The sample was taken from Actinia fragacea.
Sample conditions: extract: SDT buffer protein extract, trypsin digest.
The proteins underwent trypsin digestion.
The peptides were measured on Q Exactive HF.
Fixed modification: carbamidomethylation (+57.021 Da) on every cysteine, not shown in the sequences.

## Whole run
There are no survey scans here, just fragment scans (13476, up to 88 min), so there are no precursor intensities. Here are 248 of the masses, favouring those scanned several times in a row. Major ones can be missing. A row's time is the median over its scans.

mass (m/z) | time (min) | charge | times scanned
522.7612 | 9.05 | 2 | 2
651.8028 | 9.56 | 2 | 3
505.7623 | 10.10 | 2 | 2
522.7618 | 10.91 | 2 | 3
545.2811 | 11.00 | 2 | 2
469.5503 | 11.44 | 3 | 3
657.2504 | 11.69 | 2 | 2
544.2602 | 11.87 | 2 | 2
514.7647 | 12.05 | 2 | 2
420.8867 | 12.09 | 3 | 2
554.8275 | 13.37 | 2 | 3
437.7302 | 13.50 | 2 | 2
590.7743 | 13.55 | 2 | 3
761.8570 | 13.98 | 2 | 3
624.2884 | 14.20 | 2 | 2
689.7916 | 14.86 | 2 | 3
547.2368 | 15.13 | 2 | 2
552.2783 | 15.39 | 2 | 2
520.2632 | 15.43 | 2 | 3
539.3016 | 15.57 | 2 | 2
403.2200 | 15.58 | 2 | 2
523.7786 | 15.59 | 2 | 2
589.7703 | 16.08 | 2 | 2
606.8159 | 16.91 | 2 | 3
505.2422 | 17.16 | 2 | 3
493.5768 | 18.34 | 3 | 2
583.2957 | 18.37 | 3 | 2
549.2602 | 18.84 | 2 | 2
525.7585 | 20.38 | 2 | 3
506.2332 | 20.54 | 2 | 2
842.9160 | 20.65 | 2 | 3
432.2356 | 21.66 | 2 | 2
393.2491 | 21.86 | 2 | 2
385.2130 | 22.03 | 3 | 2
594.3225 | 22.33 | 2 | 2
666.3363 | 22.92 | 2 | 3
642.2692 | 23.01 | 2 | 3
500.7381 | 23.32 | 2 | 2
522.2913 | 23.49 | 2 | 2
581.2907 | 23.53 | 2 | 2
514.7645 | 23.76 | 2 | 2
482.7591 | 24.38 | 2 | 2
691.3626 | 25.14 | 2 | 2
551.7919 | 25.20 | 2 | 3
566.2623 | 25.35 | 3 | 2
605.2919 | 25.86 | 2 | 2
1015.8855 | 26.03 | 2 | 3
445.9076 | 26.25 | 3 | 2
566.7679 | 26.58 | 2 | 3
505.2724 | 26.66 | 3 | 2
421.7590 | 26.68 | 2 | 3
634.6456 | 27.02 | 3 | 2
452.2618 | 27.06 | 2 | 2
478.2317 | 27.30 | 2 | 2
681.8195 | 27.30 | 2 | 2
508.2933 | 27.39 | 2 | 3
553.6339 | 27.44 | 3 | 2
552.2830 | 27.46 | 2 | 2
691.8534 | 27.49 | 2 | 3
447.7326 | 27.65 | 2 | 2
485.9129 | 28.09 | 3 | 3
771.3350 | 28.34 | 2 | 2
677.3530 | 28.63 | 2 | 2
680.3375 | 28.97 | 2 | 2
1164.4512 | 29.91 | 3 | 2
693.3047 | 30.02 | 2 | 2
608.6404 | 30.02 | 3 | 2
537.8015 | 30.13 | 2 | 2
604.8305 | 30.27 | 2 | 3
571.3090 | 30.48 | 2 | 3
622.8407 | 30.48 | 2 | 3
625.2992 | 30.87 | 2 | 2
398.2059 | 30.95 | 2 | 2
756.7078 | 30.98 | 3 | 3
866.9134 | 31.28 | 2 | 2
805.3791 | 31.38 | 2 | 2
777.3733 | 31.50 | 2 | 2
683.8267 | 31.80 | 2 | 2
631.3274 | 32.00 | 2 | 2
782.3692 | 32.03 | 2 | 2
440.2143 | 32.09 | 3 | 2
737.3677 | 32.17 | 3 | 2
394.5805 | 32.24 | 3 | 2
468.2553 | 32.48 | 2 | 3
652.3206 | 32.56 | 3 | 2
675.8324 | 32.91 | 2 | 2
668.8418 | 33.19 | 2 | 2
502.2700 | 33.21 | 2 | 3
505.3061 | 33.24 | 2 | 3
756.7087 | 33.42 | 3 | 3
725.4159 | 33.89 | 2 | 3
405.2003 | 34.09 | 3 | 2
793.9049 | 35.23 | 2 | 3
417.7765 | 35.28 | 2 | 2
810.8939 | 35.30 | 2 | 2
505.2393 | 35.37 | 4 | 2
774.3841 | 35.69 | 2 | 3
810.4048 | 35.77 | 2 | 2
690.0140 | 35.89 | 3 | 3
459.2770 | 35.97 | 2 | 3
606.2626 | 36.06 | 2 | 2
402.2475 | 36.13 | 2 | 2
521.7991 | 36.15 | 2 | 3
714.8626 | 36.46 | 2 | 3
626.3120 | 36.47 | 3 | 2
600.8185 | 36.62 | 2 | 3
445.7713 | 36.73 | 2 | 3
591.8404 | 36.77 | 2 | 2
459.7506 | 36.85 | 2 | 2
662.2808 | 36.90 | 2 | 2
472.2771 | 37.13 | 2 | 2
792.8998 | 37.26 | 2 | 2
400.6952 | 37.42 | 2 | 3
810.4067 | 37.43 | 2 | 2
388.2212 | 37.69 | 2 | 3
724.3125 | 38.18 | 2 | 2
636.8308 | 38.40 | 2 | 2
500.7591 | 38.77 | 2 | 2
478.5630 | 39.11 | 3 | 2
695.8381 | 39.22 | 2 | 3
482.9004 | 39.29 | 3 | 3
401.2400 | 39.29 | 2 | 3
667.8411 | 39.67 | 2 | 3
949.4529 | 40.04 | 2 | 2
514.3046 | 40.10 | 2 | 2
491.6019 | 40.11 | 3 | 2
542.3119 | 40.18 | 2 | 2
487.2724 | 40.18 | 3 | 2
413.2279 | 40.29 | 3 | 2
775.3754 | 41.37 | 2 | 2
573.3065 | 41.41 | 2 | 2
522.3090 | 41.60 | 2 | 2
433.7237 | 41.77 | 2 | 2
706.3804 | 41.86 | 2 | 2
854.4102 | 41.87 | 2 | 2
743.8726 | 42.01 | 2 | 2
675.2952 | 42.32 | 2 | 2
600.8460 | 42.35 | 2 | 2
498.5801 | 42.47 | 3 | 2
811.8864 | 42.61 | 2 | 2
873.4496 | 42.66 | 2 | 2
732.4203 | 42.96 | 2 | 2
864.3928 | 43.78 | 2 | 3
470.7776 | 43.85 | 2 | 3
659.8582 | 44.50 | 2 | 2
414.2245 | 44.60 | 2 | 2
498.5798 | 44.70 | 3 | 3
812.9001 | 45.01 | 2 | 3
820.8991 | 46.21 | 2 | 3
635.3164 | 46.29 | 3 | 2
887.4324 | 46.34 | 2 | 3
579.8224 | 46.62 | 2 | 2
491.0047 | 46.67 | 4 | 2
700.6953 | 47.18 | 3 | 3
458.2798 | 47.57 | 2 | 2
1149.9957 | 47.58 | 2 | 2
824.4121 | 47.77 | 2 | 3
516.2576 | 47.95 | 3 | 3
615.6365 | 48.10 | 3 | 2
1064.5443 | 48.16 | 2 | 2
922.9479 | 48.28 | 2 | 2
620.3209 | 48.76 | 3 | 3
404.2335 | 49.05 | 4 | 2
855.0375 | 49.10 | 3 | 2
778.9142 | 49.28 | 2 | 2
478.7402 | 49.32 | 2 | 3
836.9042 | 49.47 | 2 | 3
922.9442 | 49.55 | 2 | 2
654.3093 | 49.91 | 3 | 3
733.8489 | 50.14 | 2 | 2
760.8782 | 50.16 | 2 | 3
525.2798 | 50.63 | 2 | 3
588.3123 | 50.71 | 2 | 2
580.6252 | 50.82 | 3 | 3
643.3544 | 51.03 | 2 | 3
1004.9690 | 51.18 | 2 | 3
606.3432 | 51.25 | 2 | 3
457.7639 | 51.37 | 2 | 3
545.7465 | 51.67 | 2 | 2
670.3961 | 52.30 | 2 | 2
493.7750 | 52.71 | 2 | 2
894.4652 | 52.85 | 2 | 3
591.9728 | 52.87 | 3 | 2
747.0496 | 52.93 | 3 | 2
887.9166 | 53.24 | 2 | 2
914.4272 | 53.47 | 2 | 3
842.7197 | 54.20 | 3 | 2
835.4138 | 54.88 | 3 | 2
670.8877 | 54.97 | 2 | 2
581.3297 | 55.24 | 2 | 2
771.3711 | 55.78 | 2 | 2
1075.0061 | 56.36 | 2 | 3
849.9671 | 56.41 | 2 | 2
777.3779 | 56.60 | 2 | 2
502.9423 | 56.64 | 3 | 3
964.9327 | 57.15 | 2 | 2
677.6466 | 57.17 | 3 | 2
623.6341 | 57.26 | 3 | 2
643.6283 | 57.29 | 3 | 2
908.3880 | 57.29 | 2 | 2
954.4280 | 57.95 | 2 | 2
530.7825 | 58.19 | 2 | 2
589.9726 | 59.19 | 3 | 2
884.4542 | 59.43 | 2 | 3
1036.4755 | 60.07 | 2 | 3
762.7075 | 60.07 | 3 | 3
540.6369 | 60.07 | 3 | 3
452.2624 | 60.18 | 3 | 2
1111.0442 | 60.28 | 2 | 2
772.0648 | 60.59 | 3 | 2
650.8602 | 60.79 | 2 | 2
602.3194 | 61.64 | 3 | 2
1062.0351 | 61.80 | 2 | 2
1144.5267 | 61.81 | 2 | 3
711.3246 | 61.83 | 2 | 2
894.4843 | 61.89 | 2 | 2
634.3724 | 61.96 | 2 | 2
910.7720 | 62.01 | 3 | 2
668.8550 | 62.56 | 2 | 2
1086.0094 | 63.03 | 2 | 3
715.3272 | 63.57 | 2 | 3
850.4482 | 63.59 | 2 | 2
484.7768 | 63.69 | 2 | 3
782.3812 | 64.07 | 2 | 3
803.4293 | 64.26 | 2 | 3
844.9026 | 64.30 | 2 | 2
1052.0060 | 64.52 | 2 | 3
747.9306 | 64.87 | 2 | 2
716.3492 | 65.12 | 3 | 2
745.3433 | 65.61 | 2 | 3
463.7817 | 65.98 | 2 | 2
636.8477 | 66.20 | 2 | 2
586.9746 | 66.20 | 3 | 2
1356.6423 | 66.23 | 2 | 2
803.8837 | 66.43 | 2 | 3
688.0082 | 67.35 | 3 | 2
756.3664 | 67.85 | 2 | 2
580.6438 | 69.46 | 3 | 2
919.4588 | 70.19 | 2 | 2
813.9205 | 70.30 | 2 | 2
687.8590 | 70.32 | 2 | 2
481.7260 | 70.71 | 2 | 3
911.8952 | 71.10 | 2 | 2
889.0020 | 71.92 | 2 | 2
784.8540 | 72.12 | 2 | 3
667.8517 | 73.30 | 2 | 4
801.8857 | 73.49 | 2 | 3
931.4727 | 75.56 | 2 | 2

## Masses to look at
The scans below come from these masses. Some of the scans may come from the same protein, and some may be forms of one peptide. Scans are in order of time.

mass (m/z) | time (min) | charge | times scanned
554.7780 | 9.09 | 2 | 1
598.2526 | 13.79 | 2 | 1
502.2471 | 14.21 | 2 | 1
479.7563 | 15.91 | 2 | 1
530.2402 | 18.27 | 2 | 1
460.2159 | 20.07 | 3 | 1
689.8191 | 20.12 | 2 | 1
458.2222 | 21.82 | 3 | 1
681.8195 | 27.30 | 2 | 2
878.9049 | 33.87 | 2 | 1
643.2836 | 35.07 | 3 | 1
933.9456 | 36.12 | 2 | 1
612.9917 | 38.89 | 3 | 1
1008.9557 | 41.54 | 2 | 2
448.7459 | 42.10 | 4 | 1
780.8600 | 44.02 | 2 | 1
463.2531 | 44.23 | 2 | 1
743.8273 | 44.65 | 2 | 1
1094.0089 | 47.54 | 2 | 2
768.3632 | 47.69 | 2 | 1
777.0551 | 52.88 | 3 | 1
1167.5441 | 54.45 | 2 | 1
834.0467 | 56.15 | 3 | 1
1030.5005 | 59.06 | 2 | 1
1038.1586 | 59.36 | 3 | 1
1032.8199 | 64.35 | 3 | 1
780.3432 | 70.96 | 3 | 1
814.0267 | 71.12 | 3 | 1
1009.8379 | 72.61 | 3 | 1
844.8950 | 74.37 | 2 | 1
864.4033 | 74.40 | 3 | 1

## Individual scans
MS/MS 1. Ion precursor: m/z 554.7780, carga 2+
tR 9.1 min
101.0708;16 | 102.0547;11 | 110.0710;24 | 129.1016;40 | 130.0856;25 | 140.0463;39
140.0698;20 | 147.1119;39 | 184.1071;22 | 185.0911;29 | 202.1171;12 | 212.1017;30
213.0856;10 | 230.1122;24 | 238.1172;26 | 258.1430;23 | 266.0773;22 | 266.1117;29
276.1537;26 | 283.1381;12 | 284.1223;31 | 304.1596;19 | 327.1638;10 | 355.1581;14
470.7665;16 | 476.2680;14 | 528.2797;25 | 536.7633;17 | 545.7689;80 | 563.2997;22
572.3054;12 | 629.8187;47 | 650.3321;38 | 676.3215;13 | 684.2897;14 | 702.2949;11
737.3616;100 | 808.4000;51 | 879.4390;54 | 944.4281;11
Suggested sequence: QTAASSSSLEK
How sure: 0.99
Runners-up: none
Matched peaks:
101.07: a1+
102.05: imm. E
129.10: y1-H2O+
130.09: y1-NH3+
147.11: y1+
202.12: a2+
212.10: b2-H2O+
213.09: b2-NH3+
230.11: b2+
258.14: y2-H2O+
276.15: y2+
283.14: b3-H2O+
284.12: b3-NH3+
355.16: b4-NH3+
476.27: y4+
545.77: precursor-H2O++
563.30: y5+
650.33: y6+
702.29: b8-H2O+
737.36: y7+
808.40: y8+
879.44: y9+
944.43: b10-H2O+

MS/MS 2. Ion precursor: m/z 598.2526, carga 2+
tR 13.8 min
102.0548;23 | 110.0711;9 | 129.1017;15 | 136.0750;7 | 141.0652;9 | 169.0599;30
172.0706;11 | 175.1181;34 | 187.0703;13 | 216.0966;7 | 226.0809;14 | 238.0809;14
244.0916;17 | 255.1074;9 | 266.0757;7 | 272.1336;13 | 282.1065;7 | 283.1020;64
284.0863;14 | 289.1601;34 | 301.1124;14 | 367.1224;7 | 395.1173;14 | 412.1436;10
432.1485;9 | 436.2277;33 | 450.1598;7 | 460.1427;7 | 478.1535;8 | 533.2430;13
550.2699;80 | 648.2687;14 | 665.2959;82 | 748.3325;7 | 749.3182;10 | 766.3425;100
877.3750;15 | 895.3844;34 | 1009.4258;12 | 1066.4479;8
Suggested sequence: EGNETDNFNR
How sure: 0.99
Runners-up: none
Matched peaks:
102.05: a1+
169.06: b2-H2O+
172.07: int(GN)
175.12: y1+
187.07: b2+
216.10: int(NE-CO)
226.08: int(NE-H2O)
244.09: int(NE)
272.13: y2-NH3+
283.10: b3-H2O+
284.09: b3-NH3+
289.16: y2+
301.11: b3+
412.14: b4-H2O+
436.23: y3+
533.24: y4-NH3+
550.27: y4+
648.27: y5-NH3+
665.30: y5+
748.33: y6-H2O+
749.32: y6-NH3+
766.34: y6+
877.38: y7-H2O+
895.38: y7+
1009.43: y8+
1066.45: y9+

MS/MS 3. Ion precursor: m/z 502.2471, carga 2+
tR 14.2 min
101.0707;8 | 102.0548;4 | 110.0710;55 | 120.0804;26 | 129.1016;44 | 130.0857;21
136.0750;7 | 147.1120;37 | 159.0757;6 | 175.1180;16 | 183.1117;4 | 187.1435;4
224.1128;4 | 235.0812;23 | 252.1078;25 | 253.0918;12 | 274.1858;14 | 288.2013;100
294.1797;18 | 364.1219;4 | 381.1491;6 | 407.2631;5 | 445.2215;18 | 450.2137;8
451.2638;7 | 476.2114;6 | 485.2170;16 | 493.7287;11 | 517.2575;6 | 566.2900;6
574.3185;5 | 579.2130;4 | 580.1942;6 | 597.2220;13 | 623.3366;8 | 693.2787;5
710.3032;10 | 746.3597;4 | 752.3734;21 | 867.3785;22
Suggested sequence: NHESELFK
How sure: 0.99
Runners-up: none
Matched peaks:
102.05: imm. E
110.07: imm. H
120.08: imm. F
129.10: y1-H2O+
130.09: y1-NH3+
147.11: y1+
224.11: a2+
235.08: b2-NH3+
252.11: b2+
294.18: y2+
364.12: b3-NH3+
381.15: b3+
407.26: y3+
445.22: y7++
493.73: precursor-NH3++
579.21: b5-H2O+
580.19: b5-NH3+
597.22: b5+
623.34: y5+
693.28: b6-NH3+
710.30: b6+
752.37: y6+

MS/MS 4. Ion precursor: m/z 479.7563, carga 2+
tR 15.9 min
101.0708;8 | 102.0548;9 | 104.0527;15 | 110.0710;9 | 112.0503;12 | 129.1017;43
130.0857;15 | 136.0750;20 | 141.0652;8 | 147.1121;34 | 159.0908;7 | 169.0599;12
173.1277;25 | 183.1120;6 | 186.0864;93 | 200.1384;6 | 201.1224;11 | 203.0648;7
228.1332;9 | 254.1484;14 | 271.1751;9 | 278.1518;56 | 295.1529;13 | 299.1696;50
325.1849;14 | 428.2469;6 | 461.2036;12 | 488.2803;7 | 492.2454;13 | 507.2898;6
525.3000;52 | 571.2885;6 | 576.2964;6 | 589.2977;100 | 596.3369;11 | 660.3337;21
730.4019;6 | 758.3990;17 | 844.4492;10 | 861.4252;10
Suggested sequence: ANLAPPTM(+15.99)K
How sure: 0.50
Runners-up: ANLAPP(+15.99)TMK (0.50)
Matched peaks (best match):
104.05: imm. M
129.10: y1-H2O+
130.09: y1-NH3+
147.11: y1+
169.06: b2-NH3+
186.09: b2+
200.14: int(NL-CO)
228.13: int(NL)
271.18: a3+
295.15: y5++
299.17: b3+
428.25: y4-CH4SO+
492.25: y4+
525.30: y5-CH4SO+
571.29: y5-H2O+
589.30: y5+
596.34: y6-CH4SO+
660.33: y6+

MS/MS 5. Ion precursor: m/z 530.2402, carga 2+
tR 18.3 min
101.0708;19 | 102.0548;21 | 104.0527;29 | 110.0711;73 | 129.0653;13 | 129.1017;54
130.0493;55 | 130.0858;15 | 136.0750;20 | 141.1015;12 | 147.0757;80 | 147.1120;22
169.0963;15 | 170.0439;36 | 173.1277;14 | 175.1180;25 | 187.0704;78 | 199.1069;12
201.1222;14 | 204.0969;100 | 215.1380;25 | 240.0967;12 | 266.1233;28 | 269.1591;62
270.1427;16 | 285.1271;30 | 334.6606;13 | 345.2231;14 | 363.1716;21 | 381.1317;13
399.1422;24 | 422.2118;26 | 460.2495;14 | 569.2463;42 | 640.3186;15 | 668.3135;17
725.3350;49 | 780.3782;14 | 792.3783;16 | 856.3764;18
Suggested sequence: HQGVM(+15.99)VGMGQ
How sure: 0.99
Runners-up: none
Matched peaks:
101.07: imm. Q
104.05: imm. M
110.07: imm. H
129.07: y1-H2O+
130.05: y1-NH3+
147.08: y1+
187.07: y2-NH3+
204.10: y2+
266.12: b2+
285.13: b5++
334.66: b6++
363.17: b7++
422.21: b4+
569.25: b5+
640.32: a6+
668.31: b6+
725.34: b7+
792.38: b8-CH4SO+
856.38: b8+

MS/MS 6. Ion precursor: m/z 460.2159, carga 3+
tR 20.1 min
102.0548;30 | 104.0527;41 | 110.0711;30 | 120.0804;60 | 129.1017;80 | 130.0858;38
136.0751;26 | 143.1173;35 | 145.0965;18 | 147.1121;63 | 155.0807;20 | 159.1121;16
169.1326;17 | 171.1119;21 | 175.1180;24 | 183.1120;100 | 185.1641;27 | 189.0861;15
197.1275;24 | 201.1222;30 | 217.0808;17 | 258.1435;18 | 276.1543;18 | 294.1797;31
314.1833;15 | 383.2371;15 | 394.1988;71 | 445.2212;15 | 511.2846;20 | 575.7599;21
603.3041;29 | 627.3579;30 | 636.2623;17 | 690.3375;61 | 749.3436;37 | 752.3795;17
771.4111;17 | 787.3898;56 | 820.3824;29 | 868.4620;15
Against scan 3, the neutral mass is about 375.15 Da heavier. Recurring here: that scan's y1+, y2+, y6+ and y7++.
Suggested sequence: EVM(+15.99)NHESELFK
How sure: 0.99
Runners-up: none
Matched peaks:
102.05: a1+
104.05: imm. M
110.07: imm. H
120.08: imm. F
129.10: y1-H2O+
130.09: y1-NH3+
147.11: y1+
201.12: a2+
294.18: y2+
445.22: y7++
575.76: y9++
752.38: y6+

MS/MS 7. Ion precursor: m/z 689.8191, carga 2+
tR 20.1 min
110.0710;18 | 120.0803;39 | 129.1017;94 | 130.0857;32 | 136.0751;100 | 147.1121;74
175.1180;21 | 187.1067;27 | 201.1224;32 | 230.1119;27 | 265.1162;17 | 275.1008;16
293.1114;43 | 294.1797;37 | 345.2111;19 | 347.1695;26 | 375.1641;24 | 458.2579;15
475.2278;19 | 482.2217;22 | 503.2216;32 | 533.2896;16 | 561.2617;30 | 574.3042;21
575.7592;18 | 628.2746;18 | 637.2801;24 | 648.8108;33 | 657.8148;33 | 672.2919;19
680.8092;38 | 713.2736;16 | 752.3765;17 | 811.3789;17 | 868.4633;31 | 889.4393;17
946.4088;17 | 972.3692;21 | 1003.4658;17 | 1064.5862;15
The same neutral mass as scan 6, at another charge and at about the same time. The peaks in common include that scan's y1+, y2+, y6+ and y9++.
Suggested sequence: EVM(+15.99)NHESELFK
How sure: 0.99
Runners-up: none
Matched peaks:
110.07: imm. H
120.08: imm. F
129.10: y1-H2O+
130.09: y1-NH3+
147.11: y1+
201.12: a2+
294.18: y2+
575.76: y9++
657.81: precursor-CH4SO++
680.81: precursor-H2O++
752.38: y6+
889.44: y7+
972.37: b8+
1003.47: y8+

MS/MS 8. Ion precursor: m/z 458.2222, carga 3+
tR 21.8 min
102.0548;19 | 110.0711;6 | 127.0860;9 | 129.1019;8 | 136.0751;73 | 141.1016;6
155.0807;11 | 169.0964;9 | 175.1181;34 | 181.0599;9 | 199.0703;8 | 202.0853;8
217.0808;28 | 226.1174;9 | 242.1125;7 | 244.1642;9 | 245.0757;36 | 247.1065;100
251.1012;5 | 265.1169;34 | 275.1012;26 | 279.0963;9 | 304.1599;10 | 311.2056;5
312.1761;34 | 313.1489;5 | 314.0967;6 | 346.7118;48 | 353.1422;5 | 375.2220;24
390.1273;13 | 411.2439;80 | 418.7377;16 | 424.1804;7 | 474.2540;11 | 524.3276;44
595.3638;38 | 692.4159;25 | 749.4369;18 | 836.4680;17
Suggested sequence: EYDESGPAIVHR
How sure: 0.99
Runners-up: none
Matched peaks:
102.05: a1+
110.07: imm. H
127.09: int(GP-CO)
136.08: imm. Y
141.10: int(PA-CO)
155.08: int(GP)
169.10: int(PA)
175.12: y1+
199.07: int(ES-H2O)
217.08: int(ES)
226.12: int(GPA)
242.11: int(SGP)
245.08: int(DE)
251.10: int(YD-CO)
265.12: a2+
275.10: b2-H2O+
279.10: int(YD)
312.18: y2+
313.15: int(SGPA)
346.71: y6++
375.22: y7++
390.13: b3-H2O+
411.24: y3+
418.74: y8++
474.25: y9-H2O++
524.33: y4+
595.36: y5+
692.42: y6+
749.44: y7+
836.47: y8+

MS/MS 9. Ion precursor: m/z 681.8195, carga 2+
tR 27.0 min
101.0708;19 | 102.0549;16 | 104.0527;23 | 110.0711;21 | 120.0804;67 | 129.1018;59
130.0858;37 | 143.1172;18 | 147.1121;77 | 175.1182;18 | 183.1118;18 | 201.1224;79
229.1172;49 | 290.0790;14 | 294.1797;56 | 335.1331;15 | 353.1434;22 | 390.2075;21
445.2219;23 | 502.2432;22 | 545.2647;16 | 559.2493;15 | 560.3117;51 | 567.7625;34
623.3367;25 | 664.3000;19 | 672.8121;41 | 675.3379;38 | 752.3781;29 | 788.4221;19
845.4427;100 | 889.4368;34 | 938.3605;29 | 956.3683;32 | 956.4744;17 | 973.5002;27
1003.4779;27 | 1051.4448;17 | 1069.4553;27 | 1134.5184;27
Relative to scan 7, the neutral mass is about 16.00 Da lighter. The peaks in common include scan 7's y1+, y2+, y6+, y7+ and y8+. Shifted by that mass, divided by the ion's charge: scan 7's b8+ to 956.37, y9++ to 567.76.
Suggested sequence: EVMNHESELFK
How sure: 0.99
Runners-up: none
Matched peaks:
102.05: a1+
104.05: imm. M
110.07: imm. H
120.08: imm. F
129.10: y1-H2O+
130.09: y1-NH3+
147.11: y1+
201.12: a2+
229.12: b2+
294.18: y2+
445.22: y7++
502.24: y8++
559.25: y9-NH3++
567.76: y9++
623.34: y5+
672.81: precursor-H2O++
752.38: y6+
889.44: y7+
938.36: b8-H2O+
956.37: b8+
1003.48: y8+
1051.44: b9-H2O+
1069.46: b9+
1134.52: y9+

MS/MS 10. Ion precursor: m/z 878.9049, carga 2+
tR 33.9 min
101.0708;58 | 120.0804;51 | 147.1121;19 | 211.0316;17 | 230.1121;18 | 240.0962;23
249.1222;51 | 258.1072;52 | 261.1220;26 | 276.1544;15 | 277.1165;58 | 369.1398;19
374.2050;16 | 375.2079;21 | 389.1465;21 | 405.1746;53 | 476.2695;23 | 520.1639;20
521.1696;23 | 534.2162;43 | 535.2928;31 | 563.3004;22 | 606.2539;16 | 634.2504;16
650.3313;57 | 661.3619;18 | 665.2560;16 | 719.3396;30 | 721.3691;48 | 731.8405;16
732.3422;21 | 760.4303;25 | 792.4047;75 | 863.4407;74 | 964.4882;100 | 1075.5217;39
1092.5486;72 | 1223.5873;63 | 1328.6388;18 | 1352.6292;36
Suggested sequence: FEQEMQTAAASSSLEK
How sure: 0.99
Runners-up: none
Matched peaks:
101.07: imm. Q
120.08: imm. F
147.11: y1+
230.11: int(QT)
240.10: int(EQ-H2O)
249.12: a2+
258.11: int(EQ)
276.15: y2+
277.12: b2+
389.15: int(QEM)
405.17: b3+
476.27: y4+
534.22: b4+
563.30: y5+
650.33: y6+
665.26: b5+
721.37: y7+
731.84: y14-H2O++
732.34: y14-H2O++ isotope
792.40: y8+
863.44: y9+
964.49: y10+
1075.52: y11-NH3+
1092.55: y11+
1223.59: y12+
1352.63: y13+

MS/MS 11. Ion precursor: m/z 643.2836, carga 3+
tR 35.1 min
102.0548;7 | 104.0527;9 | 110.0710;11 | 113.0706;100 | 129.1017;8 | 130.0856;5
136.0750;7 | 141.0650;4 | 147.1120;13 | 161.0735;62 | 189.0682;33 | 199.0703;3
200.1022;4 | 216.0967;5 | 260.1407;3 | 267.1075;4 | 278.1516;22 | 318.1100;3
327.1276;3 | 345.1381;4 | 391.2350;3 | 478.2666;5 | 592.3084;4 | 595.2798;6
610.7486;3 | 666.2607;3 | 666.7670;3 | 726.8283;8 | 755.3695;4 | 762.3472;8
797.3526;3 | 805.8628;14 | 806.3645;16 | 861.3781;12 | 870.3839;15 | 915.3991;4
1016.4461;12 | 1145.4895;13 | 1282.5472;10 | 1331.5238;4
Suggested sequence: GMESAGIHETCYNSIMK
How sure: 0.99
Runners-up: none
Matched peaks:
102.05: imm. E
104.05: imm. M
110.07: imm. H
129.10: y1-H2O+
130.09: y1-NH3+
136.08: imm. Y
147.11: y1+
161.07: a2+
189.07: b2+
216.10: int(SAG)
260.14: y2-H2O+
267.11: int(HE)
278.15: y2+
318.11: b3+
345.14: int(ESAG)
391.24: y3+
478.27: y4+
592.31: y5+
726.83: y12++
755.37: y6+
762.35: y13++
797.35: y14-NH3++
805.86: y14++
806.36: y14++ isotope
861.38: y15-H2O++
870.38: y15++
915.40: y7+
1016.45: y8+
1145.49: y9+
1282.55: y10+

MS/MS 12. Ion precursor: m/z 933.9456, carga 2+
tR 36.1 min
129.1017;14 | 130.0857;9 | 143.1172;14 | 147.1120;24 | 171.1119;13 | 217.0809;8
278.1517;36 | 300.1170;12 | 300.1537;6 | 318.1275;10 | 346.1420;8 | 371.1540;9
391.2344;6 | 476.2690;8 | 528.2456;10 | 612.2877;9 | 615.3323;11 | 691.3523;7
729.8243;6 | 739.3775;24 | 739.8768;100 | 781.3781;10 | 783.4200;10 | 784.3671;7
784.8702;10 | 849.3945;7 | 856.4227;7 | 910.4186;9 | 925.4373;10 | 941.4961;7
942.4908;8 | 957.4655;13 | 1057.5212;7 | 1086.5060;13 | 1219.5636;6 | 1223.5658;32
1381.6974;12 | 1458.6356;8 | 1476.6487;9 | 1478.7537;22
Suggested sequence: GLESSGIHETTYNSIMK
How sure: 0.99
Runners-up: none
Matched peaks:
129.10: y1-H2O+
130.09: y1-NH3+
143.12: a2+
147.11: y1+
171.11: b2+
217.08: int(ES)
278.15: y2+
300.15: b3+
391.23: y3+
612.29: y10++
729.82: b14-H2O++
781.38: b8+
784.37: y14++
784.87: y14++ isotope
856.42: y7+
910.42: b9+
925.44: precursor-NH3++
957.47: y8+
1086.51: y9+
1223.57: y10+
1458.64: b14-H2O+
1476.65: b14+

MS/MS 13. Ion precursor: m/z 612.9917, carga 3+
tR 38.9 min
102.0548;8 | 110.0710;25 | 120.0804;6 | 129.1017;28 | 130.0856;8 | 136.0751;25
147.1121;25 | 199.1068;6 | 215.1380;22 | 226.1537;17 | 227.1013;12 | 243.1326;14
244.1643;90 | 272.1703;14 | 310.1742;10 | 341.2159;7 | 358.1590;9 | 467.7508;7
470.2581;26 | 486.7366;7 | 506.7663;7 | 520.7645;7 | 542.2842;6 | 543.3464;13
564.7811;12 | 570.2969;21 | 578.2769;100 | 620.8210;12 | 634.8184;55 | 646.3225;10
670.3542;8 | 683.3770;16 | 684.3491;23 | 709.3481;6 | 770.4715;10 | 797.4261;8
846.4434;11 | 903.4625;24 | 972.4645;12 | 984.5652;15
Suggested sequence: RGLNELYGHDLVPEPK
How sure: 0.99
Runners-up: none
Matched peaks:
102.05: imm. E
110.07: imm. H
129.10: y1-H2O+
130.09: y1-NH3+
136.08: imm. Y
147.11: y1+
199.11: int(PE-CO)
215.14: int(EL-CO)
226.15: y2-H2O+
227.10: int(PE)
243.13: int(EL)
244.16: y2+
467.75: y8++
470.26: y4+
520.76: b9++
570.30: b5+
578.28: b10++
634.82: b11++
683.38: b6+
684.35: b12++
846.44: b7+
903.46: b8+

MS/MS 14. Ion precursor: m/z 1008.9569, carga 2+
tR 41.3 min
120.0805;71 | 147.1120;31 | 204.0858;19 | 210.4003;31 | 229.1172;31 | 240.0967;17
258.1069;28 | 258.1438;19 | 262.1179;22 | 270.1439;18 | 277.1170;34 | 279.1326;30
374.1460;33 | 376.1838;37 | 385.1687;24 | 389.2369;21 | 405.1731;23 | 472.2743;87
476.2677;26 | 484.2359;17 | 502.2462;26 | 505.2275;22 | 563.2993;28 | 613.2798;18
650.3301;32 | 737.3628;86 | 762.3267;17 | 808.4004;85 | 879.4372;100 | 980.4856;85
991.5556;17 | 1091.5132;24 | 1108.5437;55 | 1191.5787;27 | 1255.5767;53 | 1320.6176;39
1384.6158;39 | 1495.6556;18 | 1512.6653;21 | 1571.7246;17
Compared with scan 1, the neutral mass is about 908.36 Da heavier. The peaks in common include scan 1's y1+, y4+, y5+, y6+, y7+, y8+ and y9+.
Suggested sequence: LDFEQEM(+15.99)QTAASSSSLEK
How sure: 0.99
Runners-up: none
Matched peaks:
120.08: imm. F
147.11: y1+
229.12: b2+
240.10: int(EQ-H2O)
258.11: int(EQ)
258.14: y2-H2O+
277.12: int(FE)
376.18: b3+
389.24: y3+
405.17: int(FEQ)
476.27: y4+
505.23: b4+
563.30: y5+
650.33: y6+
737.36: y7+
762.33: b6+
808.40: y8+
879.44: y9+
980.49: y10+
1091.51: y11-NH3+
1108.54: y11+
1191.58: y12-CH4SO+
1255.58: y12+
1320.62: y13-CH4SO+
1384.62: y13+
1495.66: y14-NH3+
1512.67: y14+

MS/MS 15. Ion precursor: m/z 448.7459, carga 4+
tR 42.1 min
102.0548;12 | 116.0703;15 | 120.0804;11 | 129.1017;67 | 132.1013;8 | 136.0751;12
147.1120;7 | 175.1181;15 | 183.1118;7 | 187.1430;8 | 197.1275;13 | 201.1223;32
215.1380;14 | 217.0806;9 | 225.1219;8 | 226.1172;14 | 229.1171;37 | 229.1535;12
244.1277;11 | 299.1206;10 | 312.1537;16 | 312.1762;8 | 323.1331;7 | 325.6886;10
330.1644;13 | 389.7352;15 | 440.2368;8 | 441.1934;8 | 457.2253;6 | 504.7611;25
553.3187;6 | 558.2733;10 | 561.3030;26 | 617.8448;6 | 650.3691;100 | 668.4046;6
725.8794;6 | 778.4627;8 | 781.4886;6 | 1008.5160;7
Suggested sequence: VELDTLLDDKPIQHR
How sure: 0.99
Runners-up: none
Matched peaks:
102.05: imm. E
175.12: y1+
187.14: int(TL-CO)
197.13: int(TL-H2O)
201.12: a2+
215.14: int(TL)
217.08: int(DT)
229.12: b2+
244.13: int(DK)
312.15: int(LDT-H2O)
312.18: y2+
325.69: y5++
330.16: int(LDT)
389.74: y6++
440.24: y3+
457.23: b4+
504.76: y8++
553.32: y4+
558.27: b5+
561.30: y9++
617.84: y10++
650.37: y5+
725.88: y12++
778.46: y6+
1008.52: y8+

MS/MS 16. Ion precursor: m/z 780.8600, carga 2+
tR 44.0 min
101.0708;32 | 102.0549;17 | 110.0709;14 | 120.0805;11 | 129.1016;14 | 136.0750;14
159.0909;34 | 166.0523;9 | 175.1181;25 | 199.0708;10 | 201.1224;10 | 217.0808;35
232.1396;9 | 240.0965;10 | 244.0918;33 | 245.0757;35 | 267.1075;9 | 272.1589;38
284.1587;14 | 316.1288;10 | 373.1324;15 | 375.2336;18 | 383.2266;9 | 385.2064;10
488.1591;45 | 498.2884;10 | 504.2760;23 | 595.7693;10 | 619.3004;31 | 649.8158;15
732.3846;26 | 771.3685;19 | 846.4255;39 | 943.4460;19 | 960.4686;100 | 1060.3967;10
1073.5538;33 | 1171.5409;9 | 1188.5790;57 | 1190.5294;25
Suggested sequence: DEQDINNLDESLR
How sure: 0.99
Runners-up: none
Matched peaks:
101.07: imm. Q
102.05: imm. E
175.12: y1+
201.12: int(SL)
217.08: a2+
244.09: int(QD)
245.08: b2+
373.13: b3+
375.23: y3+
488.16: b4+
504.28: y4+
619.30: y5+
649.82: y11-H2O++
732.38: y6+
846.43: y7+
943.45: y8-NH3+
960.47: y8+
1073.55: y9+
1188.58: y10+

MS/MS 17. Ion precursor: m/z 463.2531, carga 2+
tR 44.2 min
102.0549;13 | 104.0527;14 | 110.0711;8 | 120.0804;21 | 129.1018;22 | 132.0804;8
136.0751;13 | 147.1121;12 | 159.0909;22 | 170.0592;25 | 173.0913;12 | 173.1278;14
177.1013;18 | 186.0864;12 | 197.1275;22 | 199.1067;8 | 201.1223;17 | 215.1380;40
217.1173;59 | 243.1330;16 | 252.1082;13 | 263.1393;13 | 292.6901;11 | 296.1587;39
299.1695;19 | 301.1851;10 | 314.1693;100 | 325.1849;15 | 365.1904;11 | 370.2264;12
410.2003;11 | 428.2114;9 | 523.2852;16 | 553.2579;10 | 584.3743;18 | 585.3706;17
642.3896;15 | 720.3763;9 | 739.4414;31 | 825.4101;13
Suggested sequence: EIANLAPPT
How sure: 0.98
Runners-up: none
Matched peaks:
102.05: a1+
186.09: int(AN)
199.11: y2-H2O+
215.14: a2+
217.12: y2+
243.13: b2+
296.16: b3-H2O+
299.17: int(IAN)
314.17: b3+
410.20: b4-H2O+
428.21: b4+
523.29: b5-H2O+

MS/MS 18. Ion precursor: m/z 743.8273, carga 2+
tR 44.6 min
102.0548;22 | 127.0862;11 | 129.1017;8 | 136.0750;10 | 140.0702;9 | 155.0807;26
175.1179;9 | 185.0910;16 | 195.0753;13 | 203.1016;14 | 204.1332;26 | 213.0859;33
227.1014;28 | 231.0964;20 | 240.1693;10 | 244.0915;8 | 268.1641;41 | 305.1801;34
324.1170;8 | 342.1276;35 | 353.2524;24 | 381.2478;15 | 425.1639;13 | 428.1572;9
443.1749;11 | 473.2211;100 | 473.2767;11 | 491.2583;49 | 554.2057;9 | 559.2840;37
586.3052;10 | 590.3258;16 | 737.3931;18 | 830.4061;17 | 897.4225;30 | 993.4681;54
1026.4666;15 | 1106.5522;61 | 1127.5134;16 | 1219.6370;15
Suggested sequence: ETETECFVWTGK
How sure: 0.99
Runners-up: none
Matched peaks:
102.05: a1+
129.10: y1-H2O+
203.10: a2+
204.13: y2+
213.09: b2-H2O+
231.10: b2+
305.18: y3+
342.13: b3-H2O+
443.17: b4-H2O+
491.26: y4+
590.33: y5+
737.39: y6+
897.42: y7+
1026.47: y8+
1127.51: y9+

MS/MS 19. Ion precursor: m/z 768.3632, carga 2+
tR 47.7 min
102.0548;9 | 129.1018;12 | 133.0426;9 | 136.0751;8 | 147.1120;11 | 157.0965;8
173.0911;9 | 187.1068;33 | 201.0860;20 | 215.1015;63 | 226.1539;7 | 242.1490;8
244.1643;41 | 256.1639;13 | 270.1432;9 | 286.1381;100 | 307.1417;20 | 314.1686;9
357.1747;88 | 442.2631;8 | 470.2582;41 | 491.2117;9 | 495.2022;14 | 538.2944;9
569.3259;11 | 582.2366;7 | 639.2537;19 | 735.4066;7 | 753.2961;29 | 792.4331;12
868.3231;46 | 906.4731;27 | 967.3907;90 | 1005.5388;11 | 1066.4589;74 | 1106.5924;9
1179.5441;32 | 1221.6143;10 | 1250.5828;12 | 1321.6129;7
Suggested sequence: DVAALVVDNGSGMCK
How sure: 0.99
Runners-up: none
Matched peaks:
129.10: y1-H2O+
133.04: imm. C(cam)
147.11: y1+
187.11: a2+
215.10: b2+
242.15: int(VAA)
256.16: int(AAL)
286.14: b3+
307.14: y2+
314.17: int(VVD)
357.17: b4+
442.26: a5+
470.26: b5+
495.20: y4+
569.33: b6+
582.24: y5+
639.25: y6+
753.30: y7+
868.32: y8+
967.39: y9+
1066.46: y10+
1179.54: y11+
1250.58: y12+
1321.61: y13+

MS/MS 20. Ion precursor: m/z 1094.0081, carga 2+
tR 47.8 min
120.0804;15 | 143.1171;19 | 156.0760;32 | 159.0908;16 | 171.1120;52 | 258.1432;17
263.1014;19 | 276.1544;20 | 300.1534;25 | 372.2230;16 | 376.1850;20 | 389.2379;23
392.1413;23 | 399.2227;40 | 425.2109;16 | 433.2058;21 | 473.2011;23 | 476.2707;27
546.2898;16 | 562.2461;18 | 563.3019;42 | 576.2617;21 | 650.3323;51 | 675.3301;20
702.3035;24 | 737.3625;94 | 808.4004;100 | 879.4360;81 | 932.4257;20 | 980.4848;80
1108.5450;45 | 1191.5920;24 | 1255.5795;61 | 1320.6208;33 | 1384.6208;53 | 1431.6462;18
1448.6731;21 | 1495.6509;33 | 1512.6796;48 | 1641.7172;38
Compared with scan 14, this peptide measures about 170.10 Da heavier. The peaks in common include that scan's y7+, y8+, y9+, y10+, y11+, y12+, y13+ and y14+. Shifted by that mass: scan 14's b2+ to 399.22 (b4+ here), b3+ to 546.29 (b5+ here), b4+ to 675.33 (b6+ here), b6+ to 932.43 (b8+ here).
Suggested sequence: VALDFEQEM(+15.99)QTAASSSSLEK
How sure: 0.99
Runners-up: none
Matched peaks:
120.08: imm. F
143.12: a2+
171.11: b2+
258.14: y2-H2O+
263.10: int(DF)
276.15: y2+
300.15: int(ALD)
376.19: int(LDF)
389.24: y3+
392.14: int(DFE)
399.22: b4+
476.27: y4+
546.29: b5+
563.30: y5+
650.33: y6+
675.33: b6+
737.36: y7+
808.40: y8+
879.44: y9+
932.43: b8+
980.48: y10+
1108.55: y11+
1255.58: y12+
1320.62: y13-CH4SO+
1384.62: y13+
1448.67: y14-CH4SO+
1495.65: y14-NH3+
1512.68: y14+
1641.72: y15+

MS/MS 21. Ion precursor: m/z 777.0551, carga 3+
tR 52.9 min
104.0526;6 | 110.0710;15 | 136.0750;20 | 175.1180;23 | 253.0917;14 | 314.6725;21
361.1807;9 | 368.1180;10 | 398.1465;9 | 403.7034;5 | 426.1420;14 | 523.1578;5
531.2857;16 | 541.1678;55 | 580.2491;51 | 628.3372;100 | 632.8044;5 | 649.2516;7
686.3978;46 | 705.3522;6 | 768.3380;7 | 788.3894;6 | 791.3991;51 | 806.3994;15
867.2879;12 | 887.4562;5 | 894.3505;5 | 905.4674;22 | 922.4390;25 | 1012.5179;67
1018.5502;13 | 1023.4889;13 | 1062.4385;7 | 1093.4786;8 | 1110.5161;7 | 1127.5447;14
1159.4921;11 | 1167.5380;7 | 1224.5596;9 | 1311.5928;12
Suggested sequence: KDLYANTVLSGGSTMYPGIADR
How sure: 0.99
Runners-up: none
Matched peaks:
104.05: imm. M
136.08: imm. Y
175.12: y1+
314.67: y6++
361.18: y3+
403.70: b7++
531.29: y5+
628.34: y6+
705.35: b6+
788.39: b7-H2O+
791.40: y7+
806.40: b7+
887.46: b8-H2O+
905.47: b8+
922.44: y8+
1018.55: b9+
1023.49: y9+
1110.52: y10+
1167.54: y11+
1224.56: y12+
1311.59: y13+

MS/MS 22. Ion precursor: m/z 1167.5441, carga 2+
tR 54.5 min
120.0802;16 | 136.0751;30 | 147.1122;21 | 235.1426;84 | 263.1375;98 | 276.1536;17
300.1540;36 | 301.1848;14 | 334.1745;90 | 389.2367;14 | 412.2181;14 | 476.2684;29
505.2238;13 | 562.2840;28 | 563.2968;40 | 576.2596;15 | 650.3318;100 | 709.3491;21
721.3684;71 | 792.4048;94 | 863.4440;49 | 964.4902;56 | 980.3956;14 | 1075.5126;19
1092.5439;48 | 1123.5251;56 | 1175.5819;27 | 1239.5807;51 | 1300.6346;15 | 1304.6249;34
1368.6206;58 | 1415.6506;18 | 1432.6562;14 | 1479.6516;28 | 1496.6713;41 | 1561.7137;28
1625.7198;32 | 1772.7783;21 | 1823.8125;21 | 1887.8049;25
Against scan 10, this peptide measures about 577.28 Da heavier. Recurring here: scan 10's y4+, y5+, y6+, y7+, y8+, y9+, y10+ and y11+.
Suggested sequence: YVALDFEQEM(+15.99)QTAAASSSLEK
How sure: 0.99
Runners-up: none
Matched peaks:
120.08: imm. F
136.08: imm. Y
147.11: y1+
235.14: a2+
263.14: b2+
276.15: y2+
300.15: int(ALD)
334.17: b3+
389.24: y3+
476.27: y4+
505.22: int(LDFE)
562.28: b5+
563.30: y5+
650.33: y6+
709.35: b6+
721.37: y7+
792.40: y8+
863.44: y9+
964.49: y10+
1075.51: y11-NH3+
1092.54: y11+
1175.58: y12-CH4SO+
1239.58: y12+
1304.62: y13-CH4SO+
1368.62: y13+
1479.65: y14-NH3+
1496.67: y14+
1561.71: y15-CH4SO+
1625.72: y15+
1772.78: y16+
1823.81: y17-CH4SO+
1887.80: y17+

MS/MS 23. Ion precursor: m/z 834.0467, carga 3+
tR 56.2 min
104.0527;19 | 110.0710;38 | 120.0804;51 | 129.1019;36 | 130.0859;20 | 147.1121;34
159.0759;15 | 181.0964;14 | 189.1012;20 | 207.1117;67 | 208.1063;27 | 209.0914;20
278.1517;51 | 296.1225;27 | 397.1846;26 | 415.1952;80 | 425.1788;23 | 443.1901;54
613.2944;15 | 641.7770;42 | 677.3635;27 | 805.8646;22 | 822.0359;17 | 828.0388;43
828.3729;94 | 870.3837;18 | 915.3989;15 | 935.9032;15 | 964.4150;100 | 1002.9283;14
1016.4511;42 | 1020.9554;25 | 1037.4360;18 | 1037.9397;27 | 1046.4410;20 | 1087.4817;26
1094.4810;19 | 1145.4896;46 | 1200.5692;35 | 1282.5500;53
Relative to scan 11, this peptide measures about 572.29 Da heavier. Shared peaks include scan 11's y1+, y2+, y7+, y8+, y9+, y10+, y14++ and y15++.
Suggested sequence: QPSFLGMESAGIHETCYNSIMK
How sure: 0.99
Runners-up: none
Matched peaks:
104.05: imm. M
110.07: imm. H
120.08: imm. F
129.10: y1-H2O+
130.09: y1-NH3+
147.11: y1+
159.08: int(SA)
208.11: b2-H2O+
209.09: b2-NH3+
278.15: y2+
296.12: b3-NH3+
443.19: b4-NH3+
613.29: b6-NH3+
641.78: y10++
805.86: y14++
828.04: precursor-H2O+++
828.37: precursor-NH3+++
870.38: y15++
915.40: y7+
935.90: y16++
964.42: y17++
1002.93: b18-H2O++
1016.45: y8+
1020.96: y18++
1046.44: b19-H2O++
1087.48: b11-H2O+
1094.48: y19++
1145.49: y9+
1200.57: b12-H2O+
1282.55: y10+

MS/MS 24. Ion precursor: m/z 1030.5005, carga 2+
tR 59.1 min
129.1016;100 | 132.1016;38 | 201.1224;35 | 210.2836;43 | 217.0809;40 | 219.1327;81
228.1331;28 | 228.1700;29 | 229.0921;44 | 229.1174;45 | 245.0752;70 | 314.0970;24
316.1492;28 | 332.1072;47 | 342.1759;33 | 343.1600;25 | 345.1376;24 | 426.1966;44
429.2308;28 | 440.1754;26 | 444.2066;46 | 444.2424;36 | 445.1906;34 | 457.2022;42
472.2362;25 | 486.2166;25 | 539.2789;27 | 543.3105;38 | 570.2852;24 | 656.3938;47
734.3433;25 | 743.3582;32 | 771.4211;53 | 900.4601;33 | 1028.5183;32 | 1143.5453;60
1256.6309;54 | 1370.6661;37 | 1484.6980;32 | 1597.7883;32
Suggested sequence: VKSEVLDEQDINNLDESL
How sure: 0.98
Runners-up: none
Matched peaks:
132.10: y1+
201.12: y2-H2O+
217.08: int(SE)
219.13: y2+
228.13: int(IN)
228.17: b2+
229.09: int(NN)
229.12: int(EV)
245.08: int(DE)
314.10: int(DES-H2O)
316.15: int(SEV)
332.11: int(DES)
342.18: int(INN)
343.16: int(DIN)
429.23: int(SEVL)
444.24: b4+
445.19: y4-H2O+
457.20: int(DINN)
486.22: int(LDEQ)
543.31: b5+
656.39: b6+
734.34: b13-NH3++
771.42: b7+
900.46: b8+
1028.52: b9+
1143.55: b10+
1256.63: b11+
1370.67: b12+
1597.79: b14+

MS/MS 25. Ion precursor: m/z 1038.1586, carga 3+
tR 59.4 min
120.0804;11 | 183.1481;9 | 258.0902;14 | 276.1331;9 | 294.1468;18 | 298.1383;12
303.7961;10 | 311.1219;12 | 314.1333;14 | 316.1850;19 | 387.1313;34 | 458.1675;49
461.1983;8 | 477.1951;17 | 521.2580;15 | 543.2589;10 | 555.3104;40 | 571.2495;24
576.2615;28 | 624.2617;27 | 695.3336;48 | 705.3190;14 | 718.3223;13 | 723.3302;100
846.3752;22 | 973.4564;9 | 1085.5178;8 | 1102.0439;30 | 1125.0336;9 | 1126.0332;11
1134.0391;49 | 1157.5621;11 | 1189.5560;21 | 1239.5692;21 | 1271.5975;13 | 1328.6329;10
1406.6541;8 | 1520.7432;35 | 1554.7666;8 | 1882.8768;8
Suggested sequence: CPEALFQPSSLGLESSGIHETTYNSIM(+15.99)K
How sure: 0.90
Runners-up: none
Matched peaks:
120.08: imm. F
258.09: b2+
294.15: y2+
298.14: int(PEA)
387.13: b3+
458.17: b4+
543.26: a5+
555.31: int(PSSLGL)
571.25: b5+
718.32: b6+
846.38: b7+
973.46: y8+
1085.52: y20++
1102.04: y21-CH4SO++
1125.03: y21-H2O++
1134.04: y21++
1189.56: y22-NH3++
1239.57: y10+
1271.60: y23++
1882.88: y17+

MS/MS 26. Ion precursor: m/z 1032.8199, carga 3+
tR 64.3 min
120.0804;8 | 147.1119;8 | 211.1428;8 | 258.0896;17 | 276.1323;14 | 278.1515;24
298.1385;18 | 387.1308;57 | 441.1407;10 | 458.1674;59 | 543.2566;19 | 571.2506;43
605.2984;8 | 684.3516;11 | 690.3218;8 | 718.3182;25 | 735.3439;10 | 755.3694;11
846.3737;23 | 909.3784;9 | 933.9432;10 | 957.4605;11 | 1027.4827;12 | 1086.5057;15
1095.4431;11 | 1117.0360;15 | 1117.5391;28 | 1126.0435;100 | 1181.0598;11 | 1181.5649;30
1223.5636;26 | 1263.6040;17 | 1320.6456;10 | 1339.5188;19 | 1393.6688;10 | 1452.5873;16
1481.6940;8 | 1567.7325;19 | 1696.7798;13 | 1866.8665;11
Against scan 25, this peptide measures about 16.02 Da lighter. Shared peaks include scan 25's b2+, b3+, b4+, b5+, b6+ and b7+. Shifted by that mass, divided by the ion's charge: that scan's y8+ to 957.46, y10+ to 1223.56, y17+ to 1866.87, y21++ to 1126.04, y23++ to 1263.60.
Suggested sequence: CPEALFQPSSLGLESSGIHETTYNSIMK
How sure: 0.90
Runners-up: none
Matched peaks:
120.08: imm. F
147.11: y1+
258.09: b2+
276.13: int(FQ)
278.15: y2+
298.14: int(PEA)
387.13: b3+
458.17: b4+
543.26: a5+
571.25: b5+
690.32: a6+
718.32: b6+
755.37: y6+
846.37: b7+
933.94: y17++
957.46: y8+
1086.51: y9+
1117.04: y21-H2O++
1117.54: y21-H2O++ isotope
1126.04: y21++
1181.06: y22-H2O++
1181.56: y22-NH3++
1223.56: y10+
1263.60: y23++
1393.67: y12+
1567.73: y14+
1696.78: y15+
1866.87: y17+

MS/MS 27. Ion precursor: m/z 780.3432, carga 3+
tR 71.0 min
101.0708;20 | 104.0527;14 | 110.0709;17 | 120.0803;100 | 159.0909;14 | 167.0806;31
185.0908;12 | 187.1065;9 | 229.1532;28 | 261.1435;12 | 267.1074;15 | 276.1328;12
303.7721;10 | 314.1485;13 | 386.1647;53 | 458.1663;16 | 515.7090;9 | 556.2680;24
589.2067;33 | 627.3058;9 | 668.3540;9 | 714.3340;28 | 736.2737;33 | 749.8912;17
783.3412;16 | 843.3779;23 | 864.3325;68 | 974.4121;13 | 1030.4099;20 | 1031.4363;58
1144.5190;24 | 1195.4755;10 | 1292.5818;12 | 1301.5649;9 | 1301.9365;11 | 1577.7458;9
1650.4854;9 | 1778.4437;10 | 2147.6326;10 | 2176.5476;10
Suggested sequence: CPEAMFQPSFLGMESAGIHET
How sure: 0.99
Runners-up: none
Matched peaks:
101.07: imm. Q
104.05: imm. M
110.07: imm. H
120.08: imm. F
167.08: int(PS-H2O)
185.09: int(PS)
267.11: int(HE)
276.13: int(FQ)
386.16: y3+
458.17: b4+
556.27: y5+
589.21: b5+
627.31: y6+
714.33: y7+
736.27: b6+
843.38: y8+
864.33: b7+
974.41: y9+
1030.41: b9-H2O+
1031.44: y10+
1144.52: y11+
1195.48: b10+

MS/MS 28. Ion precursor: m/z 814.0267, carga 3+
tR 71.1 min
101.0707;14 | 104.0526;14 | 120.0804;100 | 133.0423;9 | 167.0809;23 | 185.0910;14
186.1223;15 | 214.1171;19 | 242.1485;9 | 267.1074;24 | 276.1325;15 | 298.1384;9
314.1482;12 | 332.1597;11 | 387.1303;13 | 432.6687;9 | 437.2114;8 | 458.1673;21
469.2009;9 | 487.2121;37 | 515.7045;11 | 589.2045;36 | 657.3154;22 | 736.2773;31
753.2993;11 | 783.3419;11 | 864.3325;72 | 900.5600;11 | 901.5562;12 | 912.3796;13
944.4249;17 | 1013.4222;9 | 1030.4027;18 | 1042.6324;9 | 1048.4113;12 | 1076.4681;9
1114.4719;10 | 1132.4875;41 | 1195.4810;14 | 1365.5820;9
Against scan 27, the neutral mass is about 101.05 Da heavier. Shared peaks include that scan's b4+, b5+, b6+, b7+ and b10+. Shifted by that mass: that scan's y3+ to 487.21 (y4+ here), y5+ to 657.32 (y6+ here), y8+ to 944.42 (y9+ here), y10+ to 1132.49 (y11+ here).
Suggested sequence: CPEAMFQPSFLGMESAGIHETT
How sure: 0.98
Runners-up: none
Matched peaks:
101.07: imm. Q
104.05: imm. M
120.08: imm. F
133.04: a1+
167.08: int(PS-H2O)
185.09: int(PS)
242.15: int(AGI)
267.11: int(HE)
276.13: int(FQ)
298.14: int(PEA)
314.15: int(PSF-H2O)
332.16: int(PSF)
387.13: b3+
437.21: int(GIHE)
458.17: b4+
469.20: y4-H2O+
487.21: y4+
589.20: b5+
657.32: y6+
736.28: b6+
864.33: b7+
944.42: y9+
1030.40: b9-H2O+
1048.41: b9+
1114.47: y11-H2O+
1132.49: y11+
1195.48: b10+
1365.58: b12+

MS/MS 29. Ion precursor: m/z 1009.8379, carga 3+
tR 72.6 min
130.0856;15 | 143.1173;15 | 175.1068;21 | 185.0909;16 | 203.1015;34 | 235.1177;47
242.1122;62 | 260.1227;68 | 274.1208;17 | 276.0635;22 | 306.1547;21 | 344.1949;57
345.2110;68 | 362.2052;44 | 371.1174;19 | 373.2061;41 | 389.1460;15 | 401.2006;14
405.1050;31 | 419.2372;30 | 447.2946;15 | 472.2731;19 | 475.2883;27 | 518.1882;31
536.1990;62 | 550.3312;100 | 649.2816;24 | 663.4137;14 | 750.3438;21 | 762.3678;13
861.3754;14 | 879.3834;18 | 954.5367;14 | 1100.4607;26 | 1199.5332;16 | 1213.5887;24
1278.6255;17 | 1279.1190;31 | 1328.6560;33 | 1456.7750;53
Suggested sequence: TTGIVMDSGDGVTHTVPIYEGYALPHAIL
How sure: 0.90
Runners-up: none
Matched peaks:
175.11: a2+
185.09: b2-H2O+
203.10: b2+
242.11: b3-H2O+
260.12: b3+
306.15: int(PHA)
345.21: a4+
373.21: b4+
419.24: int(ALPH)
472.27: b5+
550.33: y5+
663.41: y6+
954.54: y9+
1278.63: y24++
1279.12: b25-H2O++
1456.78: y13+

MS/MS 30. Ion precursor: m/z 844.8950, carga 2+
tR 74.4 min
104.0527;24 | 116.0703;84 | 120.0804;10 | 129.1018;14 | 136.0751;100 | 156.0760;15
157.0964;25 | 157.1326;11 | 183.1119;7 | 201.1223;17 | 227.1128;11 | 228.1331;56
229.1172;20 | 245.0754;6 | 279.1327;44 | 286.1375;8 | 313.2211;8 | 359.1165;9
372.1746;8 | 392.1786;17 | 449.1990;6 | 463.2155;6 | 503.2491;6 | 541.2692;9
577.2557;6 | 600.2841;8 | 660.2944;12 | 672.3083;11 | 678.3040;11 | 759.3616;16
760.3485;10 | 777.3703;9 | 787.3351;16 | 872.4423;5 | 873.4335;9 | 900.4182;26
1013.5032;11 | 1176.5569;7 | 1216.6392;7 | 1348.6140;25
Suggested sequence: DLYANTVLSGGSTMYP
How sure: 0.99
Runners-up: none
Matched peaks:
104.05: imm. M
116.07: y1+
136.08: imm. Y
201.12: a2+
229.12: b2+
279.13: y2+
392.18: b3+
463.22: b4+
577.26: b5+
660.29: b6-H2O+
678.30: b6+
759.36: b7-H2O+
760.35: b7-NH3+
777.37: b7+
872.44: b8-H2O+
873.43: b8-NH3+

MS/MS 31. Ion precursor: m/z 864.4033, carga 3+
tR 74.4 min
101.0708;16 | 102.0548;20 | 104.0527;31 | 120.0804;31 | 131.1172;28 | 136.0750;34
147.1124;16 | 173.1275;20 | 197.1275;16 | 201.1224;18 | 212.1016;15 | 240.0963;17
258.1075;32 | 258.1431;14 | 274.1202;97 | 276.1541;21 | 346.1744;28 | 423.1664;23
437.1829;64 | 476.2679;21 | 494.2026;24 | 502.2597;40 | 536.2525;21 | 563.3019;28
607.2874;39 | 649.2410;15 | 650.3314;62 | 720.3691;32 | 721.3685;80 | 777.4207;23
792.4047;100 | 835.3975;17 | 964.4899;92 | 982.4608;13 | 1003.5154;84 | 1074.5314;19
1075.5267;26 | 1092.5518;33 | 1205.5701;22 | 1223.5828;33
Against scan 10, the neutral mass is about 834.39 Da heavier. Shared peaks include scan 10's y4+, y5+, y6+, y7+, y8+, y10+, y11+ and y12+.
Suggested sequence: LCYVALDFEQEMQTAAASSSLEK
How sure: 0.99
Runners-up: none
Matched peaks:
101.07: imm. Q
102.05: imm. E
104.05: imm. M
120.08: imm. F
136.08: imm. Y
147.11: y1+
173.13: int(SL-CO)
201.12: int(SL)
240.10: int(EQ-H2O)
258.11: int(EQ)
258.14: y2-H2O+
274.12: b2+
276.15: y2+
423.17: int(CYV)
437.18: b3+
476.27: y4+
494.20: int(CYVA)
536.25: b4+
563.30: y5+
607.29: b5+
650.33: y6+
720.37: b6+
721.37: y7+
792.40: y8+
835.40: b7+
964.49: y10+
982.46: b8+
1074.53: y11-H2O+
1075.53: y11-NH3+
1092.55: y11+
1205.57: y12-H2O+
1223.58: y12+

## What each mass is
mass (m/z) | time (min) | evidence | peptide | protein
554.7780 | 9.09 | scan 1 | QTAASSSSLEK | Actin, cytoplasmic-like (A0A6P8IXP3)
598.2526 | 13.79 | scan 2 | EGNETDNFNR | Gelsolin-like protein 1 (A0A6P8IEX9)
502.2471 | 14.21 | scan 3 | NHESELFK | Gelsolin-like protein 1 (A0A6P8IEX9)
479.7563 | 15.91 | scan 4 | ANLAPPTM(+15.99)K (site uncertain) | a variant or close relative of Actin, cytoplasmic-like (A0A6P8IXP3)
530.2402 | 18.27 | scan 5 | HQGVM(+15.99)VGMGQ | Actin, cytoplasmic-like (A0A6P8IXP3)
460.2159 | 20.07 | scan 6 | EVM(+15.99)NHESELFK | Gelsolin-like protein 1 (A0A6P8IEX9)
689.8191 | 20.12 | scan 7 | EVM(+15.99)NHESELFK | Gelsolin-like protein 1 (A0A6P8IEX9)
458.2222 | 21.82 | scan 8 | EYDESGPAIVHR | Actin, cytoplasmic-like (A0A6P8IXP3)
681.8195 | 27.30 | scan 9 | EVMNHESELFK | Gelsolin-like protein 1 (A0A6P8IEX9)
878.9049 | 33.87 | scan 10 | FEQEMQTAAASSSLEK | a variant or close relative of Actin, cytoplasmic-like (A0A6P8IXP3)
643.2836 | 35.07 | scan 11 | GMESAGIHETCYNSIMK | a variant or close relative of Actin, cytoplasmic-like (A0A6P8IXP3)
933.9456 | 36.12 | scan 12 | GLESSGIHETTYNSIMK | a variant or close relative of Actin, cytoplasmic-like (A0A6P8IXP3)
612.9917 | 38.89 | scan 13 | RGLNELYGHDLVPEPK | Cytochrome c oxidase subunit 5A, mitochondrial (A0A6P8GZ86)
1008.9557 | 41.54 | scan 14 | LDFEQEM(+15.99)QTAASSSSLEK | Actin, cytoplasmic-like (A0A6P8IXP3)
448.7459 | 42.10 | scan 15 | VELDTLLDDKPIQHR | Gelsolin-like protein 1 (A0A6P8IEX9)
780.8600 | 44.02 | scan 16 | DEQDINNLDESLR | Gelsolin-like protein 1 (A0A6P8IEX9)
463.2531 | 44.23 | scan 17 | EIANLAPPT | a variant or close relative of Actin, cytoplasmic-like (A0A6P8IXP3)
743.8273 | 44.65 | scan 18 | ETETECFVWTGK | Gelsolin-like protein 1 (A0A6P8IEX9)
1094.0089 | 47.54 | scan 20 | VALDFEQEM(+15.99)QTAASSSSLEK | Actin, cytoplasmic-like (A0A6P8IXP3)
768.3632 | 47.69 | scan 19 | DVAALVVDNGSGMCK | a variant or close relative of Actin, cytoplasmic-like (A0A6P8IXP3)
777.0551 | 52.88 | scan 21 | KDLYANTVLSGGSTMYPGIADR | Actin, cytoplasmic-like (A0A6P8IXP3)
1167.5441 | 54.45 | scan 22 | YVALDFEQEM(+15.99)QTAAASSSLEK | a variant or close relative of Actin, cytoplasmic-like (A0A6P8IXP3)
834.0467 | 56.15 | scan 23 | QPSFLGMESAGIHETCYNSIMK | a variant or close relative of Actin, cytoplasmic-like (A0A6P8IXP3)
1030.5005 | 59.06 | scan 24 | VKSEVLDEQDINNLDESL | Gelsolin-like protein 1 (A0A6P8IEX9)
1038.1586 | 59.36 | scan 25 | CPEALFQPSSLGLESSGIHETTYNSIM(+15.99)K | a variant or close relative of Actin, cytoplasmic-like (A0A6P8IXP3)
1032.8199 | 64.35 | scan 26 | CPEALFQPSSLGLESSGIHETTYNSIMK | a variant or close relative of Actin, cytoplasmic-like (A0A6P8IXP3)
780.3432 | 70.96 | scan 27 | CPEAMFQPSFLGMESAGIHET | Actin, cytoplasmic-like (A0A6P8IXP3)
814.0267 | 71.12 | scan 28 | CPEAMFQPSFLGMESAGIHETT | Actin, cytoplasmic-like (A0A6P8IXP3)
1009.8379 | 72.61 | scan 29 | TTGIVMDSGDGVTHTVPIYEGYALPHAIL | Actin, cytoplasmic-like (A0A6P8IXP3)
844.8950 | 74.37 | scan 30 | DLYANTVLSGGSTMYP | Actin, cytoplasmic-like (A0A6P8IXP3)
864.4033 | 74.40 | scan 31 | LCYVALDFEQEMQTAAASSSLEK | a variant or close relative of Actin, cytoplasmic-like (A0A6P8IXP3)

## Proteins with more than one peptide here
- Scans 1, 4, 5, 8, 10, 11, 12, 14, 17, 19, 20, 21, 22, 23, 25, 26, 27, 28, 29, 30 and 31: 20 peptides of Actin, cytoplasmic-like (LOC116305986, A0A6P8IXP3, Actinia tenebrosa) or of its close relatives.
- Scans 2, 3, 6, 7, 9, 15, 16, 18 and 24: 7 peptides of Gelsolin-like protein 1 (LOC116300251, A0A6P8IEX9, Actinia tenebrosa). These scans cover residues 115-140, 236-254, 313-324 and 357-366 of its 369 residues.